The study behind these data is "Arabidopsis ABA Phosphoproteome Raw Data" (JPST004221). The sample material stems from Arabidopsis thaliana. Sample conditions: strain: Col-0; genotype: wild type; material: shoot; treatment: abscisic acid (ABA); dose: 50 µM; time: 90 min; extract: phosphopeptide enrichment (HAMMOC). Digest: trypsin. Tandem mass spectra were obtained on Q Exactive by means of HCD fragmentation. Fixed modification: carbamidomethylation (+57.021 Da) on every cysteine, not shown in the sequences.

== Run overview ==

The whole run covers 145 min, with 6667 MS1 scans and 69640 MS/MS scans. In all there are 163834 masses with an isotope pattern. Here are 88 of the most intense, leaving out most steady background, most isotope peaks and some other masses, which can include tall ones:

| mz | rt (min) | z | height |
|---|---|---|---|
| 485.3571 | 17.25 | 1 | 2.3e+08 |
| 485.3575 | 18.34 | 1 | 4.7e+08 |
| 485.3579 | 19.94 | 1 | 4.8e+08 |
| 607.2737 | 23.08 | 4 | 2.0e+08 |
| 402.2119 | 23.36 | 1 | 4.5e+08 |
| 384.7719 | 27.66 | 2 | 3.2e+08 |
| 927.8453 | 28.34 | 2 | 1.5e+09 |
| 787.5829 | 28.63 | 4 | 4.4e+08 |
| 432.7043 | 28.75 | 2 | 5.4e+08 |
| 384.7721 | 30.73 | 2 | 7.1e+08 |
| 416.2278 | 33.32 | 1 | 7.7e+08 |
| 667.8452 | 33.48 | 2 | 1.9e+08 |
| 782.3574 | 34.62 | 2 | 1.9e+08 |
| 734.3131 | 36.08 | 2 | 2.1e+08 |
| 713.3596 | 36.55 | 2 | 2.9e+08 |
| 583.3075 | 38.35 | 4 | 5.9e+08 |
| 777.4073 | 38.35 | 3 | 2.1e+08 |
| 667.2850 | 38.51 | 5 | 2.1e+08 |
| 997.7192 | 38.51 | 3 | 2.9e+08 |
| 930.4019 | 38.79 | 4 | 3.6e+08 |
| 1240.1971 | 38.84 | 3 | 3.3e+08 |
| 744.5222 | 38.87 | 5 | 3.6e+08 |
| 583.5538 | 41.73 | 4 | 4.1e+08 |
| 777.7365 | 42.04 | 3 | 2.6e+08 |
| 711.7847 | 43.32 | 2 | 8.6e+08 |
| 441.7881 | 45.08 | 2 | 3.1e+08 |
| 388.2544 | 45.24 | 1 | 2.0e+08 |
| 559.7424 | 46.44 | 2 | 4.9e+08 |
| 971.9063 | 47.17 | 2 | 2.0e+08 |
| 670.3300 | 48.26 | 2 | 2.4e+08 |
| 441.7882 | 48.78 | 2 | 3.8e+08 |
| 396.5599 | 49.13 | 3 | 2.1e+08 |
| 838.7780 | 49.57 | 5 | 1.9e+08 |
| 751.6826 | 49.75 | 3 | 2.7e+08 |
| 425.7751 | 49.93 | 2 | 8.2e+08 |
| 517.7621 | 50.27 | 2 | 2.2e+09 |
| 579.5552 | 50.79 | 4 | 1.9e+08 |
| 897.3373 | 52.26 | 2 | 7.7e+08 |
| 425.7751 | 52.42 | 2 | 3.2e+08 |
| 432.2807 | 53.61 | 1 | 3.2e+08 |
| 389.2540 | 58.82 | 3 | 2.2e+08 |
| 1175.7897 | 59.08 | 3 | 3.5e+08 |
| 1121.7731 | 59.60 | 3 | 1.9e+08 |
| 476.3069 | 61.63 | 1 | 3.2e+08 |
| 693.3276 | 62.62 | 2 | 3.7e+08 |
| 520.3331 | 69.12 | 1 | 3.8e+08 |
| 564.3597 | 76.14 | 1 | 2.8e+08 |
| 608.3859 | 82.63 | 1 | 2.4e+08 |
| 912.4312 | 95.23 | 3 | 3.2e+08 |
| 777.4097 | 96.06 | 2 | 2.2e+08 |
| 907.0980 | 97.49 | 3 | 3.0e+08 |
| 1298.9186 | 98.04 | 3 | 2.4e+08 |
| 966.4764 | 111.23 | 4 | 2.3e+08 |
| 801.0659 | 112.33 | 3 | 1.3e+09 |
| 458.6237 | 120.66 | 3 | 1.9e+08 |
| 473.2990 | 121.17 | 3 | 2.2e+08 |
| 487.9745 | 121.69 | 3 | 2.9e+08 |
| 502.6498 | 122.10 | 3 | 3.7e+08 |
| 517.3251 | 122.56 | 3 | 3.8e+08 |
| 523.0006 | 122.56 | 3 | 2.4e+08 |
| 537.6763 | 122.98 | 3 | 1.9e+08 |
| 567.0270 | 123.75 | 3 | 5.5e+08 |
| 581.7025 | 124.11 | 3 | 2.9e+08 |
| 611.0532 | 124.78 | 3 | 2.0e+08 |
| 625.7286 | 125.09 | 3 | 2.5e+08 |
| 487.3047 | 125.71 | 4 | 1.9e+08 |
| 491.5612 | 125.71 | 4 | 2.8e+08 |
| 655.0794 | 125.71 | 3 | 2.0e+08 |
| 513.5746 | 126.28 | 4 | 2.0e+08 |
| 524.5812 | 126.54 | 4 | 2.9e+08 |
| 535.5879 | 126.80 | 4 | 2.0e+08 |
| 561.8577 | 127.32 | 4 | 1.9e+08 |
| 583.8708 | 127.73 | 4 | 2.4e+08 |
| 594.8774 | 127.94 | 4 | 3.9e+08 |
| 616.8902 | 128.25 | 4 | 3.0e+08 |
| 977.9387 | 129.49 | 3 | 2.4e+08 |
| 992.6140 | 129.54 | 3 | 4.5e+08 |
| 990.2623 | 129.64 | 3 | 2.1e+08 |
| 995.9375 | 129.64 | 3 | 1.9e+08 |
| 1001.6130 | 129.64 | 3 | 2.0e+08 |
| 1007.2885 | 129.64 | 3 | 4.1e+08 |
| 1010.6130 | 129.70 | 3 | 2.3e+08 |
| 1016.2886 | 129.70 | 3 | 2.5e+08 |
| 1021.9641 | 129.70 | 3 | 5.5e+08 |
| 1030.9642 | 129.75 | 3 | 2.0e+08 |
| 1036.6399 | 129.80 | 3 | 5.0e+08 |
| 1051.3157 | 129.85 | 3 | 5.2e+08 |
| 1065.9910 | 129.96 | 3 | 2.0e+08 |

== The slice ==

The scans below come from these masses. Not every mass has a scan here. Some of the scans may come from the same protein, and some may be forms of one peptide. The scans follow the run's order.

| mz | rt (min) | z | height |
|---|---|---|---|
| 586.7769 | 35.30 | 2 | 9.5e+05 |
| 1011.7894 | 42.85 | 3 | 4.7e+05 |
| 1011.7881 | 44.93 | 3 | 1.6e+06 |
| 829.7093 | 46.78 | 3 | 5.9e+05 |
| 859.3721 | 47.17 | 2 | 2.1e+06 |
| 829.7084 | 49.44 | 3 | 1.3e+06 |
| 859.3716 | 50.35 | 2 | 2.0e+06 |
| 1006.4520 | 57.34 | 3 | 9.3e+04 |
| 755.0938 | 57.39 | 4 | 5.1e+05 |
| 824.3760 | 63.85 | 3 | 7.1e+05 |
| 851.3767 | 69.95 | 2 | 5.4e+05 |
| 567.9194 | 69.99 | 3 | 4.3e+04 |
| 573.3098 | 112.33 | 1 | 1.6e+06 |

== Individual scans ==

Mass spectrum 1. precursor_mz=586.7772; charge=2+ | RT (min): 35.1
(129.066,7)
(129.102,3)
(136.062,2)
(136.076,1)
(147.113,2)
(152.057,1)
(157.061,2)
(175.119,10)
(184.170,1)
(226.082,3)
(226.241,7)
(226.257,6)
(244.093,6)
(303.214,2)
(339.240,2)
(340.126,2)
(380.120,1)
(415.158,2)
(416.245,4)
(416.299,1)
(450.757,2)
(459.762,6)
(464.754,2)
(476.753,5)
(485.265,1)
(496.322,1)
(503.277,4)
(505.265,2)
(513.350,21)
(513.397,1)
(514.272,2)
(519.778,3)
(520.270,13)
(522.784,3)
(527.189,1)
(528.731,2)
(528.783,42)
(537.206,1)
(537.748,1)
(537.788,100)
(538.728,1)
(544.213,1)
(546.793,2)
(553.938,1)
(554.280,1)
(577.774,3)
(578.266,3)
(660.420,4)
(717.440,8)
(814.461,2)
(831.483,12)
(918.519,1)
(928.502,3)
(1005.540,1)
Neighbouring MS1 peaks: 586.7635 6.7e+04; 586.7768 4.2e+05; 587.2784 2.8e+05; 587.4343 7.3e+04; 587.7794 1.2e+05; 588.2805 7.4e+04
ID: S(+79.97)SSNGFPLKR
Confidence in the match: confident
From: Polyadenylate-binding protein-interacting protein 4 (CID4, Q94AM9)
Annotation: 157.06 b2-98 | 175.12 y1 | 244.09 b3-98 | 303.21 y2 | 339.24 internal PLK | 415.16 b5-98 | 416.25 y7^2 | 416.30 y3 | 450.76 y8-18^2 | 459.76 y8^2 | 496.32 y4-17 | 503.28 y9^2 | 513.35 y4 | 537.79 precursor-98^2 | 577.77 precursor-18^2 | 578.27 precursor-17^2 | 660.42 y5 | 717.44 y6 | 814.46 y7-17 | 831.48 y7 | 918.52 y8 | 1005.54 y9

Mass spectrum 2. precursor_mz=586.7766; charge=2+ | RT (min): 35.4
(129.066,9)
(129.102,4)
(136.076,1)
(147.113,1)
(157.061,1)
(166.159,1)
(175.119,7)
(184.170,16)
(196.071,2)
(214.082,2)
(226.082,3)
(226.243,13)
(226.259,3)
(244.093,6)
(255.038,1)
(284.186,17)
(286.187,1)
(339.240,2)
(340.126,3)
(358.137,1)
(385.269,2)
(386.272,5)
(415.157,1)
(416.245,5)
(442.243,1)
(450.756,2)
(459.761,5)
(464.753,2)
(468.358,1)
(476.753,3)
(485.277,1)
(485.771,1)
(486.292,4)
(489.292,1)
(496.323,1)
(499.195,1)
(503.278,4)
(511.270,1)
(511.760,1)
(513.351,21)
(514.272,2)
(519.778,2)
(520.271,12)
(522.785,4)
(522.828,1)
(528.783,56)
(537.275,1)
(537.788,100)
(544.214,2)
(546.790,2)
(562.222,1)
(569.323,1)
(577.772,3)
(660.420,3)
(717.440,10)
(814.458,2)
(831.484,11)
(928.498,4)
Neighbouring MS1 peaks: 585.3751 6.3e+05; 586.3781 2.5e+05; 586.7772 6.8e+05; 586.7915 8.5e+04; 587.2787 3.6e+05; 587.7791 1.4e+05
The same precursor as scan 1 and at about the same time. Shared peaks include that scan's y1, y4, y5, y6, y7, y7^2, y8^2 and y9^2.
ID: S(+79.97)SSNGFPLKR
Confidence in the match: fairly confident
From: Polyadenylate-binding protein-interacting protein 4 (CID4, Q94AM9)
Annotation: 157.06 b2-98 | 175.12 y1 | 244.09 b3-98 | 255.04 b2 | 286.19 y2-17 | 339.24 internal PLK | 358.14 b4-98 | 415.16 b5-98 | 416.25 y7^2 | 450.76 y8-18^2 | 459.76 y8^2 | 496.32 y4-17 | 503.28 y9^2 | 513.35 y4 | 537.79 precursor-98^2 | 562.22 b6-98 | 577.77 precursor-18^2 | 660.42 y5 | 717.44 y6 | 814.46 y7-17 | 831.48 y7

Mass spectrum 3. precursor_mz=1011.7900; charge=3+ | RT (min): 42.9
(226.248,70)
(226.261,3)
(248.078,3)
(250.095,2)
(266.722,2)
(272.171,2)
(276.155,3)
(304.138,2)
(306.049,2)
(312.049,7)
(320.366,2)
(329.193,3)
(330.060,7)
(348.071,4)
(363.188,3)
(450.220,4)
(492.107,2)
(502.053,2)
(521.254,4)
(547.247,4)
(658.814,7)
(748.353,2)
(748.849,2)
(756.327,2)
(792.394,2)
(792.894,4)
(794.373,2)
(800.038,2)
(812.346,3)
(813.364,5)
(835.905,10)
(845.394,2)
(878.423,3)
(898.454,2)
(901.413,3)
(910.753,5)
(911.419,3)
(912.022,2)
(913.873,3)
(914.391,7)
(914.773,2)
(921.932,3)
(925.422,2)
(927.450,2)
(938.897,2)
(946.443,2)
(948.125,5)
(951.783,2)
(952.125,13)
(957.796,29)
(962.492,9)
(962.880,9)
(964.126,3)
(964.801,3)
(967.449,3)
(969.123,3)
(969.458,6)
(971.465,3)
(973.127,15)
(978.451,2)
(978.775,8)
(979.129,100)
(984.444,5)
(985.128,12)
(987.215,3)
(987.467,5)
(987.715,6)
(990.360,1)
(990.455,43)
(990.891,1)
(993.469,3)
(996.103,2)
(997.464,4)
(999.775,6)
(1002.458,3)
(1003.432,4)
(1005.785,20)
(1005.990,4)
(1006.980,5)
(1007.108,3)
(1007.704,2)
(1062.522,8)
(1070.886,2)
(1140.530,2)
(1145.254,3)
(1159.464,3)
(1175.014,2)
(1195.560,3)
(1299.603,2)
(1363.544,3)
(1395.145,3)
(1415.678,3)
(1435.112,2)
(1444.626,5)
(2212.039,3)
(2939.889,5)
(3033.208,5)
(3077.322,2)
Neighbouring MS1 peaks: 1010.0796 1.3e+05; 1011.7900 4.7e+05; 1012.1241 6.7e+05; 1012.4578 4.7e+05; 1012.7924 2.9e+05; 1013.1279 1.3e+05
ID: SSESRPGPSTSSRPGLSPSSS(+79.97)IGSM(+15.99)ASSEK
Confidence in the match: leaning
Other contenders: SSESRPGPSTSSRPGLSPSS(+79.97)SIGSM(+15.99)ASSEK [doubtful]; SSESRPGPSTSSRPGLSPS(+79.97)SSIGSM(+15.99)ASSEK [doubtful]
From: Polyadenylate-binding protein-interacting protein 4 (CID4, Q94AM9)
Annotation for the leading candidate: 276.16 y2 | 363.19 y3 | 450.22 y4 | 521.25 y5 | 547.25 b5 | 658.81 b13^2 | 792.39 b16^2 | 792.89 b16^2 isotope | 812.35 y8 | 835.91 b17^2 | 910.75 y27^3 | 925.42 y9 | 971.47 b20^2 | 979.13 precursor-98^3 | 990.46 precursor-64^3 | 1005.79 precursor-18^3 | 1062.52 b22-98^2 | 1175.01 b24-17^2 | 1299.60 b13-17 | 1363.54 y13 | 1395.15 b29-98^2 | 1435.11 b29-18^2

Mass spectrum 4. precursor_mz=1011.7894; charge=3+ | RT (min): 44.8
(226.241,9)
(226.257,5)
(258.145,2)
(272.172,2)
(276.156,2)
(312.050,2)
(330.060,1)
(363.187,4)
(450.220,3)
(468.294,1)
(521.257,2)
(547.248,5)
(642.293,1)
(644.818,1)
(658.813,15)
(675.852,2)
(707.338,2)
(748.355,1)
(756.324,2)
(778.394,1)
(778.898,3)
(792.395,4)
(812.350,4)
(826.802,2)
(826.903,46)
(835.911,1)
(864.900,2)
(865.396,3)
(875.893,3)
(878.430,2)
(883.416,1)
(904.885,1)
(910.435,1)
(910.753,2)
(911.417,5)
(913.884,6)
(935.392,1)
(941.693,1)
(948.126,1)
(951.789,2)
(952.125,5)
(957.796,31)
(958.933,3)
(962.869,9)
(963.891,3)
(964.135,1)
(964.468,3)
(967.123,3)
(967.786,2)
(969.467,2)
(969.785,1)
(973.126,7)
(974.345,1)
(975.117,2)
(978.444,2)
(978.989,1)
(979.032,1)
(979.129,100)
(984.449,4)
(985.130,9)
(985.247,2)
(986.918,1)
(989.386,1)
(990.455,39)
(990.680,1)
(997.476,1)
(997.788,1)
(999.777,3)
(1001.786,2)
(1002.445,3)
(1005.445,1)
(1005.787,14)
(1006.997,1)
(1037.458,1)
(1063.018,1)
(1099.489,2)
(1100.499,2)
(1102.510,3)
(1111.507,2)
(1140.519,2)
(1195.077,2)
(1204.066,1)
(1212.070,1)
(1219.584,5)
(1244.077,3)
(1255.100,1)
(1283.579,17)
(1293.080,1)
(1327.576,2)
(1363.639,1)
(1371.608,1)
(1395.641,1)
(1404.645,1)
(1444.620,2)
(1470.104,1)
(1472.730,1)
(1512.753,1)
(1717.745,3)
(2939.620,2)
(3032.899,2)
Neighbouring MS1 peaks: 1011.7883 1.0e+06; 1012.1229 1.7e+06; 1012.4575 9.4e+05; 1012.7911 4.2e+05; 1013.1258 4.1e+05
ID: SSESRPGPSTSSRPGLS(+79.97)PSSSIGSM(+15.99)ASSEK
Confidence in the match: fairly confident
From: Polyadenylate-binding protein-interacting protein 4 (CID4, Q94AM9)
Annotation: 258.15 y2-18 | 276.16 y2 | 363.19 y3 | 450.22 y4 | 521.26 y5 | 547.25 b5 | 642.29 y13^2 | 658.81 b13^2 | 707.34 b14^2 | 792.40 b16^2 | 812.35 y8 | 826.90 b17-98^2 | 875.89 b17^2 | 910.75 y27^3 | 958.93 b19-18^2 | 979.13 precursor-98^3 | 990.46 precursor-64^3 | 1002.45 b20-18^2 | 1005.79 precursor-18^3 | 1099.49 y11 | 1100.50 y11 isotope | 1102.51 b22-18^2 | 1111.51 b22^2 | 1195.08 y25-98^2 | 1219.58 y13-64 | 1283.58 y13 | 1327.58 b27-17^2 | 1717.75 y17

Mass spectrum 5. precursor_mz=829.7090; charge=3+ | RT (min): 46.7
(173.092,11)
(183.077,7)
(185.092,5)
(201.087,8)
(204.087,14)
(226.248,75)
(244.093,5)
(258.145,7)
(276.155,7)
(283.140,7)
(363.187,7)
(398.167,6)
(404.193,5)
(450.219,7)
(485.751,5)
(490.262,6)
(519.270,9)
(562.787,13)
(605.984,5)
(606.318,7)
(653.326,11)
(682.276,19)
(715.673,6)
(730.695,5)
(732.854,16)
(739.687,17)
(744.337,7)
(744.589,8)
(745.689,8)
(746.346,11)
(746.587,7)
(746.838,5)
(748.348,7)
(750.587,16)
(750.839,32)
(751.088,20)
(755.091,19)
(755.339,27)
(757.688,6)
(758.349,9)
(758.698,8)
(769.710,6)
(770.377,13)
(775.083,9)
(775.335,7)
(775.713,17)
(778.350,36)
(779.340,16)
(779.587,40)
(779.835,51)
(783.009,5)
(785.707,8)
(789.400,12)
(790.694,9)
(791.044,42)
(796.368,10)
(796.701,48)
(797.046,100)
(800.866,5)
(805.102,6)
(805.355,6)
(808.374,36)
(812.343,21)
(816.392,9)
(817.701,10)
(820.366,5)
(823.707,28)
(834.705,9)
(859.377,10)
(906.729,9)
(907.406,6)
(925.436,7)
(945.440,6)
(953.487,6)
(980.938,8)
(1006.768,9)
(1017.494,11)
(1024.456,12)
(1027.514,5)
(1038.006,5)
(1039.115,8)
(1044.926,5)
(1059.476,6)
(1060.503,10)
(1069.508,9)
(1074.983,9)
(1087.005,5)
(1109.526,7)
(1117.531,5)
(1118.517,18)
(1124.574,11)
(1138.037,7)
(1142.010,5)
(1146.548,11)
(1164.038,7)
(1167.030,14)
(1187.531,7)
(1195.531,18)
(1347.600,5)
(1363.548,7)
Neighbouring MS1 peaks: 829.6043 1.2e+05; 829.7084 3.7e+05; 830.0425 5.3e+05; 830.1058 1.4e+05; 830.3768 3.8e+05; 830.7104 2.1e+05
ID: PGPSTSSRPGLSPSS(+79.97)SIGSM(+15.99)ASSEK
Confidence in the match: tentative
Other contenders: PGPSTSSRPGLSPSSS(+79.97)IGSM(+15.99)ASSEK [doubtful]; PGPSTSSRPGLSPS(+79.97)SSIGSM(+15.99)ASSEK [doubtful]
From: Polyadenylate-binding protein-interacting protein 4 (CID4, Q94AM9)
Annotation for the leading candidate: 173.09 y3-18^2 | 258.15 y2-18 | 276.16 y2 | 363.19 y3 | 398.17 y8-17^2 | 450.22 y4 | 519.27 b11^2 | 562.79 b12^2 | 682.28 y13^2 | 732.85 b16-98^2 | 748.35 y8-64 | 770.38 b8 | 778.35 y23^3 | 789.40 b17-98^2 | 797.05 precursor-98^3 | 808.37 precursor-64^3 | 812.34 y8 | 823.71 precursor-18^3 | 859.38 y17^2 | 907.41 y9-18 | 925.44 y9 | 980.94 y19^2 | 1024.46 y20^2 | 1069.51 y22-98^2 | 1074.98 y21^2 | 1124.57 b12 | 1146.55 y24-98^2 | 1167.03 y23^2 | 1195.53 y24^2 | 1363.55 y13

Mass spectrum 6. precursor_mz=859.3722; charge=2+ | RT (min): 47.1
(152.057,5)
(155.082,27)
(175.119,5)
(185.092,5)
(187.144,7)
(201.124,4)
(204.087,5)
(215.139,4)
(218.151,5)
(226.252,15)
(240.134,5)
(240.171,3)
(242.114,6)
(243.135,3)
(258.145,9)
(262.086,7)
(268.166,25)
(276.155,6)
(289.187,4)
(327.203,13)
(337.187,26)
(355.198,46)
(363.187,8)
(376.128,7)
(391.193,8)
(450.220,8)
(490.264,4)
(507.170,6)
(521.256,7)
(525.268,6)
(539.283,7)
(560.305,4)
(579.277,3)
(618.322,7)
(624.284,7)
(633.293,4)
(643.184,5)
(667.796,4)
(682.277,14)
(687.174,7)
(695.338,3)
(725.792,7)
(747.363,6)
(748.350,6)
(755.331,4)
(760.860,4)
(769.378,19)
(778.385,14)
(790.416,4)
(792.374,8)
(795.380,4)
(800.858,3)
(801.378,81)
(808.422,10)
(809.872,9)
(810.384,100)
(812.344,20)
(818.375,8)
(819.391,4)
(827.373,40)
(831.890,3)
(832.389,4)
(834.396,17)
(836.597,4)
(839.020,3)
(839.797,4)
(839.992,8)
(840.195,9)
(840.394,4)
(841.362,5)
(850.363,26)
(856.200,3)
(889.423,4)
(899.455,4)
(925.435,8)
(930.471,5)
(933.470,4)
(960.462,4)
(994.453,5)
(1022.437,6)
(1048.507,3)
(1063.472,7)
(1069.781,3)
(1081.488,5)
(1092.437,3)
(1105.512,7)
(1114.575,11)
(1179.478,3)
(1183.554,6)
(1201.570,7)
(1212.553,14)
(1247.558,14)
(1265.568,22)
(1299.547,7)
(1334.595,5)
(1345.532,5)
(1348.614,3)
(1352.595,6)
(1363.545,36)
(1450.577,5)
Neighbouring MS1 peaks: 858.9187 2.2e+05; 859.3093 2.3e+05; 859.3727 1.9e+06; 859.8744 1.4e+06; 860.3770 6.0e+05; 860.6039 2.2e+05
Relative to scan 4, this peptide measures about 1315.62 Da lighter. The peaks in common include that scan's y2, y3, y4, y5 and y8.
ID: PGLSPSSS(+79.97)IGSM(+15.99)ASSEK
Confidence in the match: fairly confident
Other contenders: PGLSPSS(+79.97)SIGSM(+15.99)ASSEK [doubtful]
From: Polyadenylate-binding protein-interacting protein 4 (CID4, Q94AM9)
Annotation for the leading candidate: 155.08 b2 | 185.09 internal SP | 201.12 internal LS | 240.17 a3 | 258.15 y2-18 | 268.17 b3 | 276.16 y2 | 327.20 a4 | 337.19 b4-18 | 355.20 b4 | 363.19 y3 | 450.22 y4 | 521.26 y5 | 539.28 b6 | 633.29 y13-98^2 | 682.28 y13^2 | 695.34 b8-98 | 725.79 y14^2 | 748.35 y8-64 | 755.33 y7 | 808.42 b9-98 | 810.38 precursor-98^2 | 812.34 y8 | 827.37 precursor-64^2 | 850.36 precursor-18^2 | 925.44 y9 | 994.45 y10-98 | 1081.49 y11-98 | 1092.44 y10 | 1265.57 y13-98 | 1299.55 y13-64 | 1345.53 y13-18 | 1352.60 y14-98 | 1363.55 y13 | 1450.58 y14

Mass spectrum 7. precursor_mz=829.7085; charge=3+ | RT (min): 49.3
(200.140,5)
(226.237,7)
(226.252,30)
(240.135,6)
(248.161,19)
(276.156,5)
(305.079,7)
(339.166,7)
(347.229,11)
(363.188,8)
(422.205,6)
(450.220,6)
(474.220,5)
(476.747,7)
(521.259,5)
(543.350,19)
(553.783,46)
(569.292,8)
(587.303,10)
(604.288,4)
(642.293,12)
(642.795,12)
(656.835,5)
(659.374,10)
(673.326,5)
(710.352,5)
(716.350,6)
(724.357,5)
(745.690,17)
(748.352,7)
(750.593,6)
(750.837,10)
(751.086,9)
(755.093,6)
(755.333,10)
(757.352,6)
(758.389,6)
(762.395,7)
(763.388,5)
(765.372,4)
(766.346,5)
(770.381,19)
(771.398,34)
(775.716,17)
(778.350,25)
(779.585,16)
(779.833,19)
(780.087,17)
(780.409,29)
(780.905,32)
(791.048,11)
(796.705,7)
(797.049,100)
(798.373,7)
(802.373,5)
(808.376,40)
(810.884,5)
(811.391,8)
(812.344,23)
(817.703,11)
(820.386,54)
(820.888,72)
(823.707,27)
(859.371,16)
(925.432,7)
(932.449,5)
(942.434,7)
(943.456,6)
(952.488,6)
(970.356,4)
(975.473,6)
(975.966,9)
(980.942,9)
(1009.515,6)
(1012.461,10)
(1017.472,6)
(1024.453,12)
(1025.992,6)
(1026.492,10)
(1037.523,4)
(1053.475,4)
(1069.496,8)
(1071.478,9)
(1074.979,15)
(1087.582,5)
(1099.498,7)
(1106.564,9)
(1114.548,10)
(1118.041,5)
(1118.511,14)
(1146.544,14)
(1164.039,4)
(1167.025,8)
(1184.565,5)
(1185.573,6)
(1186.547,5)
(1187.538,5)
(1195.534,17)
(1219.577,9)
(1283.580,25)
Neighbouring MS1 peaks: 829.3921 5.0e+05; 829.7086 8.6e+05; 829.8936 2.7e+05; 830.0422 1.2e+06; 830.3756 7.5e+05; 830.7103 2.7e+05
Compared with scan 4, this peptide measures about 546.24 Da lighter. The peaks in common include that scan's y2, y3, y4, y5, y8, y11, y13 and y13^2.
ID: PGPSTSSRPGLS(+79.97)PSSSIGSM(+15.99)ASSEK
Confidence in the match: confident
From: Polyadenylate-binding protein-interacting protein 4 (CID4, Q94AM9)
Annotation: 276.16 y2 | 339.17 b4 | 363.19 y3 | 422.21 b5-18 | 450.22 y4 | 521.26 y5 | 553.78 b12-98^2 | 642.29 y13^2 | 642.80 y13^2 isotope | 748.35 y8-64 | 755.33 y7 | 770.38 b8 | 778.35 y23^3 | 797.05 precursor-98^3 | 808.38 precursor-64^3 | 812.34 y8 | 823.71 precursor-18^3 | 859.37 y17^2 | 925.43 y9 | 975.47 y20-98^2 | 975.97 y20-98^2 isotope | 980.94 y19^2 | 1012.46 y10 | 1024.45 y20^2 | 1025.99 y21-98^2 | 1026.49 y21-98^2 isotope | 1069.50 y22-98^2 | 1074.98 y21^2 | 1099.50 y11 | 1106.56 b12-98 | 1118.04 y23-98^2 | 1146.54 y24-98^2 | 1167.03 y23^2 | 1195.53 y24^2 | 1219.58 y13-64 | 1283.58 y13

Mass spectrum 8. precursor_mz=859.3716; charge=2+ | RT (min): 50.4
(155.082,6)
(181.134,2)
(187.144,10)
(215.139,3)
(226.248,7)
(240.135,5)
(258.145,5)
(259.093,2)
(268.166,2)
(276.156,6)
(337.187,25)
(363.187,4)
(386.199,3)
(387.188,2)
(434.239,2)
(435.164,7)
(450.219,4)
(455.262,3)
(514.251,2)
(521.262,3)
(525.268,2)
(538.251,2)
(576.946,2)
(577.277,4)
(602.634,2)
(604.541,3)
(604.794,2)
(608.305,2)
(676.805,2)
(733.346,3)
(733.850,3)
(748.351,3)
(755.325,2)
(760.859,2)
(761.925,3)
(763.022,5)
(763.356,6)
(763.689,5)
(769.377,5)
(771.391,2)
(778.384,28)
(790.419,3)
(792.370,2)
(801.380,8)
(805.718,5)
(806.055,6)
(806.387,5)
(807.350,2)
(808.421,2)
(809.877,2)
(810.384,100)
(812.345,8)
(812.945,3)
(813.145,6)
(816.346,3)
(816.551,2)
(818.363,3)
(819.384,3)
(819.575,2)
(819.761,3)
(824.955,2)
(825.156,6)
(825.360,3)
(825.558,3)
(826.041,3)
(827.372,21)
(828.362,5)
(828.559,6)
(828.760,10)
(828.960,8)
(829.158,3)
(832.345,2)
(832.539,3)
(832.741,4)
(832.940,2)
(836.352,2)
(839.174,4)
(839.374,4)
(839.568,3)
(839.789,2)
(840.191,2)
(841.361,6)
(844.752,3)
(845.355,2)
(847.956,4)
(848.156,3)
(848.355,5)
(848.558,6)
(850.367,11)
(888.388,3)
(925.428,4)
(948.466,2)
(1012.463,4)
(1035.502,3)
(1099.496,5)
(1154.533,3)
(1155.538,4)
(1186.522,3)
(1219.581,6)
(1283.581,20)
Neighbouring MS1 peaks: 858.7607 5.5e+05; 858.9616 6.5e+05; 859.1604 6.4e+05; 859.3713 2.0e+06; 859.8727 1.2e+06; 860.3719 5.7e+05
The same precursor as scan 6, but 3 min later. A modification may sit on another residue here, which would move the fragments between the two sites. Shared peaks include scan 6's b3, y2, y3, y4, y5, y7, y8 and y9.
ID: PGLS(+79.97)PSSSIGSM(+15.99)ASSEK
Confidence in the match: confident
From: Polyadenylate-binding protein-interacting protein 4 (CID4, Q94AM9)
Annotation: 155.08 b2 | 258.15 y2-18 | 268.17 b3 | 276.16 y2 | 337.19 b4-98 | 363.19 y3 | 434.24 b5-98 | 435.16 b4 | 450.22 y4 | 521.26 y5 | 608.31 b7-98 | 676.81 y14-98^2 | 733.35 y15-98^2 | 733.85 y15-98^2 isotope | 748.35 y8-64 | 755.33 y7 | 808.42 b9-98 | 810.38 precursor-98^2 | 812.35 y8 | 827.37 precursor-64^2 | 850.37 precursor-18^2 | 888.39 b9-18 | 925.43 y9 | 948.47 y10-64 | 1012.46 y10 | 1035.50 y11-64 | 1099.50 y11 | 1186.52 y12 | 1219.58 y13-64 | 1283.58 y13

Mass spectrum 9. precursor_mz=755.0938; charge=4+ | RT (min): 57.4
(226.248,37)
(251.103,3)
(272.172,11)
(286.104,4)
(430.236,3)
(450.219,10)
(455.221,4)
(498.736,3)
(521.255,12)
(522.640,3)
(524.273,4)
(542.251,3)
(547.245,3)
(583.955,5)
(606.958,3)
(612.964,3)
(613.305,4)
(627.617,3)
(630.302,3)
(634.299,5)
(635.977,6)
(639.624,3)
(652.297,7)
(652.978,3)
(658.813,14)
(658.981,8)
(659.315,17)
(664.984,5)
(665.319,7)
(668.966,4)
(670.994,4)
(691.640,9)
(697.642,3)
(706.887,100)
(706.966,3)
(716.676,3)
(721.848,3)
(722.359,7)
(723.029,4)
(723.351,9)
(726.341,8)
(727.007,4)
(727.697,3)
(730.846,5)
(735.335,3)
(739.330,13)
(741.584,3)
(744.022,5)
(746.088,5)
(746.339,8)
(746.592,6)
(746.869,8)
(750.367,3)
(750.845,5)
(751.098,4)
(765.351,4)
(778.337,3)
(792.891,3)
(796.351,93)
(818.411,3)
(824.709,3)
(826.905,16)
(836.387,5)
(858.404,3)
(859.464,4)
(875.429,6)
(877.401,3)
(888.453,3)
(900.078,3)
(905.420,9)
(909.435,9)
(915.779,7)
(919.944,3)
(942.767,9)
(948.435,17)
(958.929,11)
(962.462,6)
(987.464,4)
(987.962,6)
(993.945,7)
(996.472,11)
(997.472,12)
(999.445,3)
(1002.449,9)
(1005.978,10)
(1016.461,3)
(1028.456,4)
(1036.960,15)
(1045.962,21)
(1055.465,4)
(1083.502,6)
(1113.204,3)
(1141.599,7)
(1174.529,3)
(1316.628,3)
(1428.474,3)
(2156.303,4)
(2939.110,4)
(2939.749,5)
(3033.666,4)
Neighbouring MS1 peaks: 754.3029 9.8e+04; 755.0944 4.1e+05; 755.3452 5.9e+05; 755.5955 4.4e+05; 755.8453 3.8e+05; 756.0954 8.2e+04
Compared with scan 4, this peptide measures about 16.00 Da lighter. The peaks in common include that scan's b5, b13^2, y4 and y5. Moved by the same mass, divided by the ion's charge: scan 4's y8 to 796.35, y11 to 1083.50, y13^2 to 634.30, y27^3 to 905.42.
ID: SSESRPGPSTSSRPGLS(+79.97)PSSSIGSMASSEK
Confidence in the match: confident
From: Polyadenylate-binding protein-interacting protein 4 (CID4, Q94AM9)
Annotation: 286.10 b3-18 | 450.22 y4 | 455.22 y9^2 | 498.74 y10^2 | 521.26 y5 | 542.25 y11^2 | 547.25 b5 | 634.30 y13^2 | 652.30 y6 | 658.81 b13^2 | 659.32 b13^2 isotope | 739.33 y7 | 750.85 precursor-17^4 | 751.10 precursor-17^4 isotope | 778.34 y8-18 | 796.35 y8 | 826.91 b17-98^2 | 875.43 b18-98^2 | 905.42 y27^3 | 909.44 y9 | 948.44 y28^3 | 958.93 b19-18^2 | 962.46 b20-98^2 | 996.47 y10 | 997.47 y10 isotope | 1002.45 b20-18^2 | 1005.98 b21-98^2 | 1016.46 y20^2 | 1045.96 b21-18^2 | 1055.47 b11-18 | 1083.50 y11 | 1174.53 b24-18^2 | 1316.63 b13

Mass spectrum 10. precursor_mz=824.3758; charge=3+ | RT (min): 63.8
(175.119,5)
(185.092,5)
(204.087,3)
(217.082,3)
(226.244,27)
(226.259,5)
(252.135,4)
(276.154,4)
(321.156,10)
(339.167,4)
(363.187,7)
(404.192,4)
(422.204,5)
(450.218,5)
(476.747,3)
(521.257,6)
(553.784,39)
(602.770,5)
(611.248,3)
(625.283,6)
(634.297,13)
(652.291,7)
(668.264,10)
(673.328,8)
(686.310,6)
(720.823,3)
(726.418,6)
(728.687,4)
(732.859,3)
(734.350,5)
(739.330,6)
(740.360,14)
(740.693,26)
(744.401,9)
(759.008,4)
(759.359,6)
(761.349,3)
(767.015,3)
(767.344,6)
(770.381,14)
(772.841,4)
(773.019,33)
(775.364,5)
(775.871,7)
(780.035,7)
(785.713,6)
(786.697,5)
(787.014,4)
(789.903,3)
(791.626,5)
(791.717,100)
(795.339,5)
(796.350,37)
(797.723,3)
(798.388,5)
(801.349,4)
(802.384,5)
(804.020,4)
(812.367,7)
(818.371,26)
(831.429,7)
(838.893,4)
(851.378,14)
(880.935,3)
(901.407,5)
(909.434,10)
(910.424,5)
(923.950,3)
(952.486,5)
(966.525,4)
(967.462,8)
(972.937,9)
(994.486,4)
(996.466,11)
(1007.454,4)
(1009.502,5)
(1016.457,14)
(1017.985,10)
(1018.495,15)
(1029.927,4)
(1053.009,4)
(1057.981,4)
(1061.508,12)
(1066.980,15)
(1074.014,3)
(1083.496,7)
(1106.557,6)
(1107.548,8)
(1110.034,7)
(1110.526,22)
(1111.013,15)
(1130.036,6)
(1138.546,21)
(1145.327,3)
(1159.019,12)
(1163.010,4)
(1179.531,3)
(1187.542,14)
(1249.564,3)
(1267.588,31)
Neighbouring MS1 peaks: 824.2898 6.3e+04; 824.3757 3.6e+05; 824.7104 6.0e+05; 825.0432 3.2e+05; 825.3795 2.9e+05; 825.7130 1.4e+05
Against scan 7, this peptide measures about 16.00 Da lighter. The peaks in common include scan 7's b4, b8, y2, y3, y4 and y5. Moved by the same mass: scan 7's y7 to 739.33, y8 to 796.35, y9 to 909.43, y10 to 996.47, y11 to 1083.50.
ID: PGPSTSSRPGLS(+79.97)PSSSIGSMASSEK
Confidence in the match: confident
From: Polyadenylate-binding protein-interacting protein 4 (CID4, Q94AM9)
Annotation: 185.09 internal PS | 217.08 internal SE | 252.14 b3 | 276.15 y2 | 321.16 b4-18 | 339.17 b4 | 363.19 y3 | 422.20 b5-18 | 450.22 y4 | 521.26 y5 | 553.78 b12-98^2 | 602.77 b12^2 | 625.28 y13-18^2 | 634.30 y13^2 | 652.29 y6 | 686.31 b14-17^2 | 732.86 b16-98^2 | 739.33 y7 | 770.38 b8 | 772.84 b16-18^2 | 773.02 y23^3 | 791.72 precursor-98^3 | 796.35 y8 | 802.38 y17-98^2 | 818.37 precursor-18^3 | 851.38 y17^2 | 901.41 b19-18^2 | 909.43 y9 | 910.42 b19^2 | 923.95 y19-98^2 | 967.46 y20-98^2 | 972.94 y19^2 | 996.47 y10 | 1007.45 y20-18^2 | 1016.46 y20^2 | 1017.99 y21-98^2 | 1018.50 y21-98^2 isotope | 1057.98 y21-18^2 | 1061.51 y22-98^2 | 1066.98 y21^2 | 1083.50 y11 | 1106.56 b12-98 | 1110.03 y23-98^2 | 1138.55 y24-98^2 | 1159.02 y23^2 | 1163.01 b24^2 | 1187.54 y24^2 | 1249.56 y13-18 | 1267.59 y13

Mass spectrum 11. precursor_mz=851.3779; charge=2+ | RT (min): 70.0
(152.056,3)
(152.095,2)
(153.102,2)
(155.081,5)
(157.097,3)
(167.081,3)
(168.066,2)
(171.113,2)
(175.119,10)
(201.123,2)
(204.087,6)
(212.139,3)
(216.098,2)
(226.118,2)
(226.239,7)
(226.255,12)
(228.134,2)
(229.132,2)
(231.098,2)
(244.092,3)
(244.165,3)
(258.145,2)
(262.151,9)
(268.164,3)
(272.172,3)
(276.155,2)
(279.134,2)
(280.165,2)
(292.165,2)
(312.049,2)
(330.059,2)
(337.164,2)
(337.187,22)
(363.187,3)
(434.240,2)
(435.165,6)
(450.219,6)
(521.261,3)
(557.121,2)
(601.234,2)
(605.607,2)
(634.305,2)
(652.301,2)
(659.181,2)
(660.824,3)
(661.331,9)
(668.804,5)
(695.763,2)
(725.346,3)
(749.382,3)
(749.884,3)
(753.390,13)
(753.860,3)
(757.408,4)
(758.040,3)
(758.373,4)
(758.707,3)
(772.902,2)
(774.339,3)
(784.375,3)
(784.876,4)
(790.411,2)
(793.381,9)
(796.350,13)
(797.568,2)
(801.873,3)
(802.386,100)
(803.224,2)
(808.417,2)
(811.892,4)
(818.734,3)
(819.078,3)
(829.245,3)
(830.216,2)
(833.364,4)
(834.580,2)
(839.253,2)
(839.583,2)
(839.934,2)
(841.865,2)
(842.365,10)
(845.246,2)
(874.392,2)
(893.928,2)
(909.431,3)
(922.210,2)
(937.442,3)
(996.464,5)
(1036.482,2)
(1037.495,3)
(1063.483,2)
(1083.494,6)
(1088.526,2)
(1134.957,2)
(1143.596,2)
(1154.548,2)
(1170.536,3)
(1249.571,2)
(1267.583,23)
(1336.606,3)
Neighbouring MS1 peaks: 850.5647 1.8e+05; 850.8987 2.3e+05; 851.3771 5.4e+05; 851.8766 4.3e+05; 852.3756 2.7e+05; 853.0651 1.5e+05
Against scan 8, the neutral mass is about 15.99 Da lighter. Shared peaks include that scan's b2, b3, b4, y2, y3, y4 and y5. Moved by the same mass: that scan's y8 to 796.35, y9 to 909.43, y10 to 996.46, y11 to 1083.49, y12 to 1170.54.
ID: PGLS(+79.97)PSSSIGSMASSEK
Confidence in the match: confident
From: Polyadenylate-binding protein-interacting protein 4 (CID4, Q94AM9)
Annotation: 155.08 b2 | 171.11 internal GL | 201.12 internal SI | 258.15 y2-18 | 268.16 b3 | 276.16 y2 | 337.19 b4-98 | 363.19 y3 | 434.24 b5-98 | 435.17 b4 | 450.22 y4 | 521.26 y5 | 601.23 b6-18 | 634.31 y13^2 | 652.30 y6 | 668.80 y14-98^2 | 725.35 y15-98^2 | 753.86 y16-98^2 | 774.34 y15^2 | 796.35 y8 | 802.39 precursor-98^2 | 808.42 b9-98 | 842.37 precursor-18^2 | 909.43 y9 | 996.46 y10 | 1083.49 y11 | 1154.55 b13-98 | 1170.54 y12 | 1249.57 y13-18 | 1267.58 y13 | 1336.61 y14-98

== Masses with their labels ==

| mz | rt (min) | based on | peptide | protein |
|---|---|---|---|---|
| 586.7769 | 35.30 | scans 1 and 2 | S(+79.97)SSNGFPLKR | CID4 |
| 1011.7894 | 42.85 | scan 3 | SSESRPGPSTSSRPGLSPSSS(+79.97)IGSM(+15.99)ASSEK (site uncertain) | CID4 |
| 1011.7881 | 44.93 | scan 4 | SSESRPGPSTSSRPGLS(+79.97)PSSSIGSM(+15.99)ASSEK | CID4 |
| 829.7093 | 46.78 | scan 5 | PGPSTSSRPGLSPSS(+79.97)SIGSM(+15.99)ASSEK (site uncertain) | CID4 |
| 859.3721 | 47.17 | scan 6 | PGLSPSSS(+79.97)IGSM(+15.99)ASSEK (site uncertain) | CID4 |
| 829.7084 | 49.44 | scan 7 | PGPSTSSRPGLS(+79.97)PSSSIGSM(+15.99)ASSEK | CID4 |
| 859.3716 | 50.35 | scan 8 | PGLS(+79.97)PSSSIGSM(+15.99)ASSEK | CID4 |
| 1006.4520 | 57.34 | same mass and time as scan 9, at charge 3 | SSESRPGPSTSSRPGLS(+79.97)PSSSIGSMASSEK | CID4 |
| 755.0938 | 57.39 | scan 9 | SSESRPGPSTSSRPGLS(+79.97)PSSSIGSMASSEK | CID4 |
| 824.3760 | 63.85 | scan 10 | PGPSTSSRPGLS(+79.97)PSSSIGSMASSEK | CID4 |
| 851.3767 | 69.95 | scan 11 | PGLS(+79.97)PSSSIGSMASSEK | CID4 |
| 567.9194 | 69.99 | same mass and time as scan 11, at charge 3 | PGLS(+79.97)PSSSIGSMASSEK | CID4 |
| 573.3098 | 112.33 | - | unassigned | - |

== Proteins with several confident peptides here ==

- Scans 1, 2, 3, 4, 5, 6, 7, 8, 9, 10 and 11: 4 peptides of Polyadenylate-binding protein-interacting protein 4 (CID4, Q94AM9). These scans cover residues 8-17 and 435-464 of its 595 residues.